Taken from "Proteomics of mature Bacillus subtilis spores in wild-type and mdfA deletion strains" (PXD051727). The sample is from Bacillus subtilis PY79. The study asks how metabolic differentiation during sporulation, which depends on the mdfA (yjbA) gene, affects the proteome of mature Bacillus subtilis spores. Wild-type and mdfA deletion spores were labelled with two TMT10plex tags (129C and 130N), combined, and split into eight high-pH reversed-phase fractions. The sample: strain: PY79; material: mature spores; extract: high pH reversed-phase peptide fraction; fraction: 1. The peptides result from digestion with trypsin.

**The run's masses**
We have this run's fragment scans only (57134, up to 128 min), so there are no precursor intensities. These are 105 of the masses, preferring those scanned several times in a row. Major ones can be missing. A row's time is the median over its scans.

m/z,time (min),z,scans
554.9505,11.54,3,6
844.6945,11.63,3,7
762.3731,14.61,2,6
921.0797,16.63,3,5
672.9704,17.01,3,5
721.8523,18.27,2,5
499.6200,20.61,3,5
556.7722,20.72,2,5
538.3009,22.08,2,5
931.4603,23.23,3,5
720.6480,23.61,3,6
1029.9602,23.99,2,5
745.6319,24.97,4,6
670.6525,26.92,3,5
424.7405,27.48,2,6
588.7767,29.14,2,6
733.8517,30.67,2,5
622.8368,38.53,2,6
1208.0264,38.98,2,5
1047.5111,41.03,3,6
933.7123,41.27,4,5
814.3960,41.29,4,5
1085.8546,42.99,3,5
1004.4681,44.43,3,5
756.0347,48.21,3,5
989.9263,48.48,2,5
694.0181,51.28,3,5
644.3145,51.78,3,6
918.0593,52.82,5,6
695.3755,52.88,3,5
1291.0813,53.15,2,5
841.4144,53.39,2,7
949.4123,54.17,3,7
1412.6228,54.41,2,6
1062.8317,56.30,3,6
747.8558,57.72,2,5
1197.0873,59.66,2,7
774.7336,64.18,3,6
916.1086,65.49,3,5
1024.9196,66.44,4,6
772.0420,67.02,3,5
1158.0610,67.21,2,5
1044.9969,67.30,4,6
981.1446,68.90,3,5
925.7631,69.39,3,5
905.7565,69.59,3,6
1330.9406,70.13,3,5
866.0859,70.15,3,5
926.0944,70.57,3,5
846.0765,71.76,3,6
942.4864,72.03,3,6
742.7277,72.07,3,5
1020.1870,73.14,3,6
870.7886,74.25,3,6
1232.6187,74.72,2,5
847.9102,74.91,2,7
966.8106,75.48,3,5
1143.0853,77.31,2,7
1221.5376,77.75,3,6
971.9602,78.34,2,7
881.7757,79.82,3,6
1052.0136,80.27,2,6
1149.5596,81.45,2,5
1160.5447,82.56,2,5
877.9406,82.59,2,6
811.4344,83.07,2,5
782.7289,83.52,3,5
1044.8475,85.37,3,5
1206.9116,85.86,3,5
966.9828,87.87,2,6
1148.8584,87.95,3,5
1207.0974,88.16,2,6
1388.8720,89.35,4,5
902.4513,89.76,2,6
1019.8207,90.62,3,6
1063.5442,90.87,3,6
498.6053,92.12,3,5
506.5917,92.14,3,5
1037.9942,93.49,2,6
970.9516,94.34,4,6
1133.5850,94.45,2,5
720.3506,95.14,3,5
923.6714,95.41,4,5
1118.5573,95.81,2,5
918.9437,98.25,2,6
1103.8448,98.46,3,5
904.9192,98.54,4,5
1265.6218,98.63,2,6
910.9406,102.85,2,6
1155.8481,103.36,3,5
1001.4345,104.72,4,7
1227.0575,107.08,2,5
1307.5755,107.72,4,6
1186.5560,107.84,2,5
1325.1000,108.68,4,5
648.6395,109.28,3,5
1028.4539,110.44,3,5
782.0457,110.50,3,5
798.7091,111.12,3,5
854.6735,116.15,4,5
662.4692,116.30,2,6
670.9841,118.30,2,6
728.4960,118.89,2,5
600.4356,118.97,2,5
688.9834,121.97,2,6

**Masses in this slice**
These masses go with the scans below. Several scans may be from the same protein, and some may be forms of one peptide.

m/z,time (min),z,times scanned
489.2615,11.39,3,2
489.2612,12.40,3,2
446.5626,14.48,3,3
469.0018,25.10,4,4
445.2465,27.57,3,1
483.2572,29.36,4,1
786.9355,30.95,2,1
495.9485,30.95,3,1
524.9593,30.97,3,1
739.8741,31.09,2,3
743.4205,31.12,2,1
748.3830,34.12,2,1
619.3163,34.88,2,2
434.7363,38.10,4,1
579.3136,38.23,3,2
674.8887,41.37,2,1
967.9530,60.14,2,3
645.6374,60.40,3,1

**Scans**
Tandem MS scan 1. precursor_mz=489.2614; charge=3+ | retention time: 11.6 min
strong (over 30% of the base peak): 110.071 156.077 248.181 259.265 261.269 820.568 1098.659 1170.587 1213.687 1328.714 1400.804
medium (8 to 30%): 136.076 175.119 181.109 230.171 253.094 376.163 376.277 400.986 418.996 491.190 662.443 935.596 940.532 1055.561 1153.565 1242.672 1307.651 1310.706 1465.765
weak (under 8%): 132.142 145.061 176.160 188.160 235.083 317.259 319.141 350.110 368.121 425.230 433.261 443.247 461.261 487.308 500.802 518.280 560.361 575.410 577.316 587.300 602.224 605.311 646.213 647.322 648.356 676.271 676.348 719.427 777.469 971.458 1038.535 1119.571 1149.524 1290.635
Peak assignments:
376.277  y1
820.568  y3
935.596  y4
1098.659  y5
1213.687  y6
1328.714  y7
253.094  b2
368.121  b3
646.213  b5
1310.706  y7-H2O
235.083  b2-H2O
350.110  b3-H2O
1465.765  parent
110.071  immonium H
136.076  immonium Y
230.171  cleaved tag
Rank 1: HDDYDSK(+229.16)K(+229.16), confident, 99%

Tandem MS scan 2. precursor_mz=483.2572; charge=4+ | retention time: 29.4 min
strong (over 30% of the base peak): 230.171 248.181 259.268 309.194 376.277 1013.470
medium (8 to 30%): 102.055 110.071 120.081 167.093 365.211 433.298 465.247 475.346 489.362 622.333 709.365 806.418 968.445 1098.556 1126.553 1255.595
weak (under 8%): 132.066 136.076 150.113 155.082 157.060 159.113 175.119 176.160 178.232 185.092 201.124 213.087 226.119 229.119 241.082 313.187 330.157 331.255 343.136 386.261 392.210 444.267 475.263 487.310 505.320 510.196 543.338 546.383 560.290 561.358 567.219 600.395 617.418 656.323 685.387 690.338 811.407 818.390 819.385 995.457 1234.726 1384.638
Peak assignments:
376.277  y1
475.346  y2
546.383  y3
811.407  b5
1013.470  b7
1126.553  b8
1255.595  b9
1384.638  b10
995.457  b7-H2O
1098.556  a8
102.055  immonium E
110.071  immonium H
136.076  immonium Y
230.171  cleaved tag
Rank 1: (+229.16)-GHYSHSDIEEAVK(+229.16), confident, 99%

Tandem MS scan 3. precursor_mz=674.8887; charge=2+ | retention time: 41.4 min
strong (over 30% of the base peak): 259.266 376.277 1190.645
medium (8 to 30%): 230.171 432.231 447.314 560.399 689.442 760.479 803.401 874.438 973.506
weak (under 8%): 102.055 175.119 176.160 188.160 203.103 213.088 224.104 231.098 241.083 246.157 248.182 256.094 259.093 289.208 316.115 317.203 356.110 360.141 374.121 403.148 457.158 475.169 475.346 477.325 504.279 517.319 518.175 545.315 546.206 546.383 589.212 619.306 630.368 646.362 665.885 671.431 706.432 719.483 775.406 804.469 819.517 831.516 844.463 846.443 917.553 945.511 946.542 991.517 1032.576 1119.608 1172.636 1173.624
Relative to scan 2, the neutral mass is about 581.24 Da lighter. Shared peaks include scan 2's y1, y2 and y3. Shifted by that mass: that scan's b7 to 432.231 (b2 here), b8 to 545.315 (b3 here), b10 to 803.401 (b5 here).
Peak assignments:
376.277  y1
475.346  y2
546.383  y3
804.469  y5
917.553  y6
1032.576  y7
317.203  b1
432.231  b2
545.315  b3
803.401  b5
874.438  b6
973.506  b7
289.208  a1
517.319  a3
775.406  a5
846.443  a6
945.511  a7
665.885  parent-H2O²⁺
102.055  immonium E
230.171  cleaved tag
Rank 1: (+229.16)-SDIEEAVK(+229.16), confident, 99%

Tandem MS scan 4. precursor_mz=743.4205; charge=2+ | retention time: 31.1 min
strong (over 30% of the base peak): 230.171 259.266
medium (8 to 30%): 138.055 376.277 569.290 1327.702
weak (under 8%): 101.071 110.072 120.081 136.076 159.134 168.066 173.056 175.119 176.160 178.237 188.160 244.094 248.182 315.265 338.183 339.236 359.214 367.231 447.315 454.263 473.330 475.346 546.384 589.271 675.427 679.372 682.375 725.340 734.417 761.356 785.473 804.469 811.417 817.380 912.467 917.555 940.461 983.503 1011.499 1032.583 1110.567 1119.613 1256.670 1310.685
Against scan 3, the neutral mass is about 137.06 Da heavier. Shared peaks include that scan's y1, y2, y3, y5, y6 and y7. Moved by the same mass: that scan's b1 to 454.263 (b2 here), b2 to 569.290 (b3 here), b3 to 682.375 (b4 here), b5 to 940.461 (b6 here), b6 to 1011.499 (b7 here).
Peak assignments:
376.277  y1
475.346  y2
546.384  y3
675.427  y4
804.469  y5
917.555  y6
1032.583  y7
1119.613  y8
367.231  b1
454.263  b2
569.290  b3
682.375  b4
811.417  b5
940.461  b6
1011.499  b7
1110.567  b8
339.236  a1
912.467  a6
983.503  a7
734.417  parent-H2O²⁺
110.072  immonium H
230.171  cleaved tag
Rank 1: (+229.16)-HSDIEEAVK(+229.16), confident, 99%

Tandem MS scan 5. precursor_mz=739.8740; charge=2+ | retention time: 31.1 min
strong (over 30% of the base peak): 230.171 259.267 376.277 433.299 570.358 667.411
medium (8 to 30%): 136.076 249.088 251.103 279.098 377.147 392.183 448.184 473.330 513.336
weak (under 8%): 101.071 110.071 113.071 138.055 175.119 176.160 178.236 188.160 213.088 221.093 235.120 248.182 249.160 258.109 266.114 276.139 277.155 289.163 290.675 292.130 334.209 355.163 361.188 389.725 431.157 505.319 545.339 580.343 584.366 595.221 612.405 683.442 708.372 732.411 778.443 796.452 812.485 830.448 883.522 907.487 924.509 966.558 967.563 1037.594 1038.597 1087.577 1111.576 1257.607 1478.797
Peak assignments:
376.277  y1
433.299  y2
570.358  y3
667.411  y4
796.452  y5
924.509  y6
1087.577  y7
279.098  b2
392.183  b3
778.443  y5-H2O
389.725  y5-H2O²⁺
907.487  y6-NH3
251.103  a2
235.120  PH internal
249.160  YL-CO internal
258.109  QE internal
277.155  YL internal
292.130  YQ internal
355.163  QEP internal
101.071  immonium Q
110.071  immonium H
136.076  immonium Y
230.171  cleaved tag
Rank 1: DYLYQEPHGK(+229.16), confident, 99%

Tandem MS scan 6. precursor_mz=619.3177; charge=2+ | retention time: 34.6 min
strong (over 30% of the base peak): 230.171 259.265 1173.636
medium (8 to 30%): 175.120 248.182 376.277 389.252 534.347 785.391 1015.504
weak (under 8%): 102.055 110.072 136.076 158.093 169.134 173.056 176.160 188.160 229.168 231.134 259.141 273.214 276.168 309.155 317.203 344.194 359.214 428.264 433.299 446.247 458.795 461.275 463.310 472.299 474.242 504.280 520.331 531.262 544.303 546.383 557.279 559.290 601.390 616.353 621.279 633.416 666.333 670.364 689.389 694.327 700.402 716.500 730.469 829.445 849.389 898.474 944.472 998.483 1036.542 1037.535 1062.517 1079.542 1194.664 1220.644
Peak assignments:
175.120  y1
276.168  y2
389.252  y3
504.280  y4
474.242  b2
621.279  b3
849.389  b5
158.093  y1-NH3
259.141  y2-NH3
700.402  y6-CH4SO
829.445  y7-CH4SO
557.279  b3-CH4SO
670.364  b4-CH4SO
785.391  b5-CH4SO
898.474  b6-CH4SO
944.472  b6-H2O
317.203  a1
446.247  a2
102.055  immonium E
230.171  cleaved tag
Rank 1: (+229.16)-DEM(+15.99)IDITR, fairly confident, 90%

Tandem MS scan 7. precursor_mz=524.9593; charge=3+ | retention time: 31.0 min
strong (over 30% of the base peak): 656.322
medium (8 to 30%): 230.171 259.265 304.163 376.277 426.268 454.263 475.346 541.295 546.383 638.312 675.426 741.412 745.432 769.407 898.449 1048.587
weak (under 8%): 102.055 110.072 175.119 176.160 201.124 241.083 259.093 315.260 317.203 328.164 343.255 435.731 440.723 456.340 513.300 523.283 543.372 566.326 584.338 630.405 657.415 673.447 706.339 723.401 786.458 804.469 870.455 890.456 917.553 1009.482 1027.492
Against scan 4, this peptide measures about 87.03 Da heavier. Recurring here: scan 4's y1, y2, y3, y4, y5 and y6. Moved by the same mass: scan 4's b1 to 454.263 (b2 here), b2 to 541.295 (b3 here), b3 to 656.322 (b4 here), b4 to 769.407 (b5 here), b5 to 898.449 (b6 here).
Peak assignments:
376.277  y1
475.346  y2
546.383  y3
675.426  y4
804.469  y5
917.553  y6
317.203  b1
454.263  b2
541.295  b3
656.322  b4
769.407  b5
898.449  b6
1027.492  b7
657.415  y4-H2O
786.458  y5-H2O
523.283  b3-H2O
638.312  b4-H2O
440.723  b6-H2O²⁺
1009.482  b7-H2O
426.268  a2
513.300  a3
741.412  a5
870.455  a6
241.083  EE-H2O internal
259.093  EE internal
102.055  immonium E
110.072  immonium H
230.171  cleaved tag
Rank 1: (+229.16)-SHSDIEEAVK(+229.16), confident, 99%

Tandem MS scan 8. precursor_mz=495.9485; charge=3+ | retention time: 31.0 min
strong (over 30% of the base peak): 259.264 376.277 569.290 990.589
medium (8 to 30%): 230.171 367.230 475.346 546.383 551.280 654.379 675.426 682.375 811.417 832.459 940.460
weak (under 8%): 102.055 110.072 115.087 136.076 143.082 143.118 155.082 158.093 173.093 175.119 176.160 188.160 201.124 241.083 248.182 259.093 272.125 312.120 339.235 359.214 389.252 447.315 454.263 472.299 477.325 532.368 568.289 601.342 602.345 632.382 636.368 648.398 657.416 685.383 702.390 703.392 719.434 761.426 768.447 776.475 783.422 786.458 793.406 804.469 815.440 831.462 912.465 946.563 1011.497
Same neutral mass as scan 4, in a different charge state and at about the same time. The peaks in common include that scan's b5, b6, b7, y1, y2, y3, y4 and y5.
Peak assignments:
376.277  y1
475.346  y2
546.383  y3
675.426  y4
804.469  y5
367.230  b1
454.263  b2
569.290  b3
682.375  b4
811.417  b5
940.460  b6
1011.497  b7
657.416  y4-H2O
786.458  y5-H2O
551.280  b3-H2O
793.406  b5-H2O
339.235  a1
654.379  a4
783.422  a5
912.465  a6
241.083  EE-H2O internal
259.093  EE internal
102.055  immonium E
110.072  immonium H
230.171  cleaved tag
Rank 1: (+229.16)-HSDIEEAVK(+229.16), confident, 99%

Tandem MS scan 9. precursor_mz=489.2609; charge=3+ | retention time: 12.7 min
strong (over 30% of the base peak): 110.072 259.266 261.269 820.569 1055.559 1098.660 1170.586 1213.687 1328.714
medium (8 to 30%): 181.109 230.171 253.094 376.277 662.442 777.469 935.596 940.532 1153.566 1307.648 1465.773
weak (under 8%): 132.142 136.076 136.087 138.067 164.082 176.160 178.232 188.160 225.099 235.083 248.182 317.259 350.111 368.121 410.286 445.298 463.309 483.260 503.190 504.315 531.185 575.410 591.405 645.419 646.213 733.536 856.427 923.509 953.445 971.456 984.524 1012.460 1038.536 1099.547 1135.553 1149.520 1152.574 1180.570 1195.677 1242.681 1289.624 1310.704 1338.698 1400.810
Same precursor as scan 1. The peaks in common include that scan's b3, b5, y1, y3, y4, y5, y6 and y7.
Peak assignments:
376.277  y1
733.536  y2
820.569  y3
935.596  y4
1098.660  y5
1213.687  y6
1328.714  y7
253.094  b2
368.121  b3
531.185  b4
646.213  b5
1195.677  y6-H2O
1310.704  y7-H2O
235.083  b2-H2O
350.111  b3-H2O
225.099  a2
503.190  a4
483.260  parent-H2O³⁺
1465.773  parent
445.298  SK(+229.16) internal
110.072  immonium H
136.076  immonium Y
230.171  cleaved tag
Rank 1: HDDYDSK(+229.16)K(+229.16), confident, 99%

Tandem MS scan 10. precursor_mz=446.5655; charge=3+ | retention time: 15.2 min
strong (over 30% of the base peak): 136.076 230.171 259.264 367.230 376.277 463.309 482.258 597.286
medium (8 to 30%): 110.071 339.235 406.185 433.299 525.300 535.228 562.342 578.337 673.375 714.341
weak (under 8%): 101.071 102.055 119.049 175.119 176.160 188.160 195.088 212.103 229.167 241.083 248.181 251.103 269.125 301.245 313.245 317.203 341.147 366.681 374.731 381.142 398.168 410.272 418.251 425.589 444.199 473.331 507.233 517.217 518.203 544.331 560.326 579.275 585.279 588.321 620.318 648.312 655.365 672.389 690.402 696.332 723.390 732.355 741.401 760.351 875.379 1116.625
Peak assignments:
376.277  y1
463.309  y2
578.337  y3
741.401  y4
367.230  b1
482.258  b2
597.286  b3
760.351  b4
875.379  b5
560.326  y3-H2O
723.390  y4-H2O
579.275  b3-H2O
339.235  a1
732.355  a4
110.071  immonium H
136.076  immonium Y
230.171  cleaved tag
Rank 1: (+229.16)-HDDYDSK(+229.16), fairly confident, 90%

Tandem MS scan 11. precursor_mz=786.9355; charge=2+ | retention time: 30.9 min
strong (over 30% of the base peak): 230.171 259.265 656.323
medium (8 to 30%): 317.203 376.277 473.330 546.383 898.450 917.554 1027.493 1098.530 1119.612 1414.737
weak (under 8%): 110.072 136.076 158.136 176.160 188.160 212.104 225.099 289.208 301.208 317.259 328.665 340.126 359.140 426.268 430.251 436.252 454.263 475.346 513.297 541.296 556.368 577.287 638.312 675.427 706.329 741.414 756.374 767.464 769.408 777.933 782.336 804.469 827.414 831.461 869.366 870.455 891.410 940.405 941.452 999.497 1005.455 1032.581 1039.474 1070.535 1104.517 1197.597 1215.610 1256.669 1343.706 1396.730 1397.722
Same neutral mass as scan 7, at another charge and at about the same time. The peaks in common include scan 7's b6, b7, y1, y2, y3, y4, y5 and y6.
Peak assignments:
376.277  y1
475.346  y2
546.383  y3
675.427  y4
804.469  y5
917.554  y6
1032.581  y7
1119.612  y8
1256.669  y9
317.203  b1
454.263  b2
541.296  b3
656.323  b4
769.408  b5
898.450  b6
1027.493  b7
1098.530  b8
1197.597  b9
436.252  b2-H2O
638.312  b4-H2O
289.208  a1
426.268  a2
513.297  a3
741.414  a5
870.455  a6
999.497  a7
1070.535  a8
777.933  parent-H2O²⁺
225.099  HS internal
340.126  HSD internal
110.072  immonium H
230.171  cleaved tag
Rank 1: (+229.16)-SHSDIEEAVK(+229.16), confident, 99%

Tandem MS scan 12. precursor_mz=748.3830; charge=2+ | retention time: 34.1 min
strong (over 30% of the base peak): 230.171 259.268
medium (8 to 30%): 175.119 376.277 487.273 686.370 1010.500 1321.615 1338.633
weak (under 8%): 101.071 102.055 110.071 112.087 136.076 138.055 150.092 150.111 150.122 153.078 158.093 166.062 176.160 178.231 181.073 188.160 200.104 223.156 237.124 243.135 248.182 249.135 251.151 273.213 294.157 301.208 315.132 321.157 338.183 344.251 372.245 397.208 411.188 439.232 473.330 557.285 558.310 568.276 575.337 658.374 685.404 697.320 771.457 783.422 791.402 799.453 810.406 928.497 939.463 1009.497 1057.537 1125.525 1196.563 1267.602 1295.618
Peak assignments:
175.119  y1
338.183  y2
439.232  y3
568.276  y4
697.320  y5
810.406  y6
1009.497  y8
301.208  b1
372.245  b2
487.273  b3
558.310  b4
686.370  b5
799.453  b6
928.497  b7
1057.537  b8
158.093  y1-NH3
321.157  y2-NH3
273.213  a1
344.251  a2
658.374  a5
771.457  a6
315.132  DAQ internal
101.071  immonium Q
102.055  immonium E
112.087  immonium R-NH3
136.076  immonium Y
230.171  cleaved tag
Rank 1: (+229.16)-AADAQLEETYR, confident, 99%

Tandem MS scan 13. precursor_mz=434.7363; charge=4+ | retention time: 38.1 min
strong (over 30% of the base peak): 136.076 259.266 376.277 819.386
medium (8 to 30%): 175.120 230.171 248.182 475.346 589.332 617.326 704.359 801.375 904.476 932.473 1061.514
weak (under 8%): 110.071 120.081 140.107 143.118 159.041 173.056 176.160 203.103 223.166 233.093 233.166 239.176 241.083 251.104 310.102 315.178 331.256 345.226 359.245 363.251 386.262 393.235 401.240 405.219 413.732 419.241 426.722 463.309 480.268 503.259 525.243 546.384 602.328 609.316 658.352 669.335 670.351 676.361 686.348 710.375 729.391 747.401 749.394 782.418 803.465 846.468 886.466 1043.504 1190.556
Against scan 11, the neutral mass is about 163.06 Da heavier. Recurring here: scan 11's y1, y2 and y3. Moved by the same mass: scan 11's b1 to 480.268 (b2 here), b2 to 617.326 (b3 here), b3 to 704.359 (b4 here), b4 to 819.386 (b5 here), b5 to 932.473 (b6 here).
Peak assignments:
376.277  y1
475.346  y2
546.384  y3
393.235  b1
480.268  b2
617.326  b3
704.359  b4
819.386  b5
932.473  b6
1061.514  b7
1190.556  b8
686.348  b4-H2O
801.375  b5-H2O
1043.504  b7-H2O
589.332  a3
676.361  a4
904.476  a6
110.071  immonium H
136.076  immonium Y
230.171  cleaved tag
Rank 1: (+229.16)-YSHSDIEEAVK(+229.16), confident, 99%

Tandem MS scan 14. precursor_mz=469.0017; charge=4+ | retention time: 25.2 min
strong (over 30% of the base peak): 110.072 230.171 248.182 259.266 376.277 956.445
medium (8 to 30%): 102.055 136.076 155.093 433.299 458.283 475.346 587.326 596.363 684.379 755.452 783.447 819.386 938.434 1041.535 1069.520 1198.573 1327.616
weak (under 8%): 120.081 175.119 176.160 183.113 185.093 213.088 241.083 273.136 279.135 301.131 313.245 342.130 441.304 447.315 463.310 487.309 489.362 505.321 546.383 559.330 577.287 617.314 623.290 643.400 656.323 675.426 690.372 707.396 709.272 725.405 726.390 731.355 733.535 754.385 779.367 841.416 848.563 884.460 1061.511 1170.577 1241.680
Relative to scan 2, the neutral mass is about 57.02 Da lighter. The peaks in common include scan 2's y1, y2 and y3. Moved by the same mass: scan 2's b5 to 754.385 (b4 here), b7 to 956.445 (b6 here), b8 to 1069.520 (b7 here), b9 to 1198.573 (b8 here), b10 to 1327.616 (b9 here).
Peak assignments:
376.277  y1
475.346  y2
546.383  y3
675.426  y4
754.385  b4
841.416  b5
956.445  b6
1069.520  b7
1198.573  b8
1327.616  b9
938.434  b6-H2O
726.390  a4
1041.535  a7
1170.577  a8
102.055  immonium E
110.072  immonium H
136.076  immonium Y
230.171  cleaved tag
Rank 1: (+229.16)-HYSHSDIEEAVK(+229.16), confident, 99%

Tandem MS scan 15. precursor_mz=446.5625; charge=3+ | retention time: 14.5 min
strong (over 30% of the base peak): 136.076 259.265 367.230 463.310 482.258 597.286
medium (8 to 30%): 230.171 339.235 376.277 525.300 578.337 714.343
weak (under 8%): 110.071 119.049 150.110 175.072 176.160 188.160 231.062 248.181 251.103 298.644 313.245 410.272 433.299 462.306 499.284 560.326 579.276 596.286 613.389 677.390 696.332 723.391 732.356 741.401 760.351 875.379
The same precursor as scan 10. Recurring here: scan 10's b2, b3, b4, b5, y1, y2, y3 and y4.
Peak assignments:
376.277  y1
463.310  y2
578.337  y3
741.401  y4
367.230  b1
482.258  b2
597.286  b3
760.351  b4
875.379  b5
560.326  y3-H2O
723.391  y4-H2O
579.276  b3-H2O
339.235  a1
732.356  a4
231.062  DD internal
110.071  immonium H
136.076  immonium Y
230.171  cleaved tag
Rank 1: (+229.16)-HDDYDSK(+229.16), confident, 99%

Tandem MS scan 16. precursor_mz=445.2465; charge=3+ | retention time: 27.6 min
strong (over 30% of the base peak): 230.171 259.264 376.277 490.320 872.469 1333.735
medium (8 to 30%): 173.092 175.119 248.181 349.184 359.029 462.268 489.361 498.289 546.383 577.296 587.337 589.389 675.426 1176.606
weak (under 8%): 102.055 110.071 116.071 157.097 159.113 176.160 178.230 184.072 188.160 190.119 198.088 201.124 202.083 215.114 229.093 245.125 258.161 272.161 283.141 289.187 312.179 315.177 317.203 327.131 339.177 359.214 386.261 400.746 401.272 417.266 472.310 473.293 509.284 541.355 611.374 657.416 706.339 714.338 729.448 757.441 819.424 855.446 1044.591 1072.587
Peak assignments:
175.119  y1
349.184  y3
462.268  y4
577.296  y5
706.339  y6
819.424  y7
359.214  b1
258.161  b2²⁺
757.441  b4
872.469  b5
1072.587  b7
245.125  y2-NH3
498.289  b2-NH3
611.374  b3-NH3
855.446  b5-NH3
729.448  a4
1044.591  a7
1333.735  parent
102.055  immonium E
230.171  cleaved tag
Rank 1: (+229.16)-ERLEDLSSR, confident, 99%

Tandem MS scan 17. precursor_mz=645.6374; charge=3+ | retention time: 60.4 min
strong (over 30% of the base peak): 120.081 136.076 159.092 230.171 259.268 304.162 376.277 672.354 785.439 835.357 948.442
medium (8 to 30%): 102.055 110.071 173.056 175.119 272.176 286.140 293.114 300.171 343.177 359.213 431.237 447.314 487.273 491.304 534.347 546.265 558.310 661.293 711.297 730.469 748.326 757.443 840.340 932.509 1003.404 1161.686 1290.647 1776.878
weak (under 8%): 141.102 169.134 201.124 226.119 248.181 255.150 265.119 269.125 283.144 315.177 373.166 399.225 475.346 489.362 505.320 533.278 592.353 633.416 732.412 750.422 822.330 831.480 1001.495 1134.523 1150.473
Peak assignments:
175.119  y1
304.162  y2
711.297  y5
840.340  y6
1003.404  y7
1150.473  y8
359.213  b1
487.273  b2
558.310  b3
672.354  b4
785.439  b5
932.509  b6
822.330  y6-H2O
757.443  a5
102.055  immonium E
120.081  immonium F
136.076  immonium Y
230.171  cleaved tag
Rank 1: (+229.16)-EQANLFYEYEDER, confident, 99%

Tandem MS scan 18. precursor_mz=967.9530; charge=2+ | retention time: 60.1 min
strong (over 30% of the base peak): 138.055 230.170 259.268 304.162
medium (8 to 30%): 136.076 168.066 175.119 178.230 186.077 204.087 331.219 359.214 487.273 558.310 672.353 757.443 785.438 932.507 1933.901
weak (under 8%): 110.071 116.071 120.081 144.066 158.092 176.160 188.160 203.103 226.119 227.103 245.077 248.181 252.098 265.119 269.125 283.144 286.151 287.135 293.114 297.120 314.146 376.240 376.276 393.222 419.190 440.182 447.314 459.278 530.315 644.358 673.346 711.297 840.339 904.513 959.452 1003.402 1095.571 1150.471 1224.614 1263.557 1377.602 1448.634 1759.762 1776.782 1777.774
The same neutral mass as scan 17, at another charge and at about the same time. The peaks in common include that scan's b5, b6, y1, y2, y5, y6, y7 and y8.
Peak assignments:
175.119  y1
304.162  y2
419.190  y3
711.297  y5
840.339  y6
1003.402  y7
1150.471  y8
1263.557  y9
1377.602  y10
1448.634  y11
359.214  b1
487.273  b2
558.310  b3
672.353  b4
785.438  b5
932.507  b6
1095.571  b7
1224.614  b8
158.092  y1-NH3
286.151  y2-H2O
287.135  y2-NH3
331.219  a1
459.278  a2
530.315  a3
644.358  a4
757.443  a5
904.513  a6
245.077  ED internal
265.119  YE-CO internal
293.114  YE internal
314.146  QAN internal
440.182  FYE internal
120.081  immonium F
136.076  immonium Y
230.170  cleaved tag
Rank 1: (+229.16)-EQANLFYEYEDER, confident, 99%

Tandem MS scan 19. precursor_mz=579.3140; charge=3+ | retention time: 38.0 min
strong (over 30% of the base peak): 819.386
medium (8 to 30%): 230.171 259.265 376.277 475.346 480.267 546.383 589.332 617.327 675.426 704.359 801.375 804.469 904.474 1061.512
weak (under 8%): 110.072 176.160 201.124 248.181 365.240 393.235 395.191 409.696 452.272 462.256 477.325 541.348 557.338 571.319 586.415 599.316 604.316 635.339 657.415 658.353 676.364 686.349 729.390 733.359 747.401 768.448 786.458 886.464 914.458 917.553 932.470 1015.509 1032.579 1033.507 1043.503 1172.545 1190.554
The same neutral mass as scan 13, in a different charge state and at about the same time. The peaks in common include that scan's b4, b5, b6, b7, b8, y1, y2 and y3.
Peak assignments:
376.277  y1
475.346  y2
546.383  y3
675.426  y4
804.469  y5
917.553  y6
1032.579  y7
393.235  b1
480.267  b2
617.327  b3
704.359  b4
819.386  b5
932.470  b6
1061.512  b7
1190.554  b8
657.415  y4-H2O
786.458  y5-H2O
462.256  b2-H2O
599.316  b3-H2O
686.349  b4-H2O
801.375  b5-H2O
914.458  b6-H2O
1043.503  b7-H2O
1172.545  b8-H2O
365.240  a1
452.272  a2
589.332  a3
676.364  a4
904.474  a6
110.072  immonium H
230.171  cleaved tag
Rank 1: (+229.16)-YSHSDIEEAVK(+229.16), confident, 99%

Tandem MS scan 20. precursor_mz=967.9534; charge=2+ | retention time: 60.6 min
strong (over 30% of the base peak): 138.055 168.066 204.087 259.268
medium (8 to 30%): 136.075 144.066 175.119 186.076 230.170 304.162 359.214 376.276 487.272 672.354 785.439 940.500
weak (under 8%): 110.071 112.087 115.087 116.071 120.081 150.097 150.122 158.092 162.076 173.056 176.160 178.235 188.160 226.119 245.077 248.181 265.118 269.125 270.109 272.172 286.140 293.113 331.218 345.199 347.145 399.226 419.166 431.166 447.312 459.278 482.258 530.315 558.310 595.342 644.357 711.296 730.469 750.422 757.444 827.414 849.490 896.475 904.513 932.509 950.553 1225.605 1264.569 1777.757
The same precursor as scan 18 and at about the same time. Shared peaks include scan 18's b2, b3, b4, b5, b6, y1, y2 and y5.
Peak assignments:
175.119  y1
304.162  y2
711.296  y5
359.214  b1
487.272  b2
558.310  b3
672.354  b4
785.439  b5
932.509  b6
158.092  y1-NH3
331.218  a1
459.278  a2
530.315  a3
644.357  a4
757.444  a5
904.513  a6
112.087  immonium R-NH3
120.081  immonium F
136.075  immonium Y
230.170  cleaved tag
Rank 1: (+229.16)-EQANLFYEYEDER, confident, 99%

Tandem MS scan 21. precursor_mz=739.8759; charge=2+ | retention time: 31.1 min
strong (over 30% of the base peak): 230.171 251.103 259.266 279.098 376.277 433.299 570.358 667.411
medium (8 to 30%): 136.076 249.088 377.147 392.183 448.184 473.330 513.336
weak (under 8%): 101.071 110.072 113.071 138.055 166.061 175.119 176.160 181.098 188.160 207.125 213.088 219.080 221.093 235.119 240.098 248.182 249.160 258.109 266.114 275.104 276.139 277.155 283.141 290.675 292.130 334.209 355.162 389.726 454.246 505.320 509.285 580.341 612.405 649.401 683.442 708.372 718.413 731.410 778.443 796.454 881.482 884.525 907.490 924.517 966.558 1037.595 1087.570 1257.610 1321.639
The same precursor as scan 5 and at about the same time. Shared peaks include scan 5's b3, y1, y2, y3, y4, y5, y6 and y7.
Peak assignments:
376.277  y1
433.299  y2
570.358  y3
667.411  y4
796.454  y5
924.517  y6
1087.570  y7
279.098  b2
392.183  b3
649.401  y4-H2O
778.443  y5-H2O
389.726  y5-H2O²⁺
907.490  y6-NH3
454.246  y6-NH3²⁺
251.103  a2
207.125  PH-CO internal
235.119  PH internal
240.098  QE-H2O internal
249.160  YL-CO internal
258.109  QE internal
277.155  YL internal
292.130  YQ internal
355.162  QEP internal
101.071  immonium Q
110.072  immonium H
136.076  immonium Y
230.171  cleaved tag
Rank 1: DYLYQEPHGK(+229.16), confident, 99%

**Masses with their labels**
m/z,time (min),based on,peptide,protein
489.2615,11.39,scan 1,HDDYDSK(+229.16)K(+229.16),cotG
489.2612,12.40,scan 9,HDDYDSK(+229.16)K(+229.16),cotG
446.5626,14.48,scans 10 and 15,(+229.16)-HDDYDSK(+229.16),cotG
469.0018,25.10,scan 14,(+229.16)-HYSHSDIEEAVK(+229.16),cotG
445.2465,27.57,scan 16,(+229.16)-ERLEDLSSR,bshC
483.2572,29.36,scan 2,(+229.16)-GHYSHSDIEEAVK(+229.16),cotG
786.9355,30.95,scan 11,(+229.16)-SHSDIEEAVK(+229.16),cotG
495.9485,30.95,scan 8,(+229.16)-HSDIEEAVK(+229.16),cotG
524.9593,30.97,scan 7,(+229.16)-SHSDIEEAVK(+229.16),cotG
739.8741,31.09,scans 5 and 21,DYLYQEPHGK(+229.16),cotG
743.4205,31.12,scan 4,(+229.16)-HSDIEEAVK(+229.16),cotG
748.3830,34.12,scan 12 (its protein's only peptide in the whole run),(+229.16)-AADAQLEETYR,nnrD (rests on one peptide)
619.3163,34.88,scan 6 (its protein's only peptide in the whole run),(+229.16)-DEM(+15.99)IDITR,yugU (rests on one peptide)
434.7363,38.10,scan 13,(+229.16)-YSHSDIEEAVK(+229.16),cotG
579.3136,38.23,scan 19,(+229.16)-YSHSDIEEAVK(+229.16),cotG
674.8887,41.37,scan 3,(+229.16)-SDIEEAVK(+229.16),cotG
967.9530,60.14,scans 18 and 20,(+229.16)-EQANLFYEYEDER,bshC
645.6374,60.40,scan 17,(+229.16)-EQANLFYEYEDER,bshC

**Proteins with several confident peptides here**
- Scans 1, 2, 3, 4, 5, 7, 8, 9, 10, 11, 13, 14, 15, 19 and 21: 9 peptides of Spore coat protein G (cotG, P39801). These scans cover residues 2-14, 23-32 and 172-179 of its 195 residues.
- Scans 16, 17, 18 and 20: 2 peptides of Putative cysteine ligase BshC (bshC, P55342). These scans cover residues 41-49 and 280-292 of its 539 residues.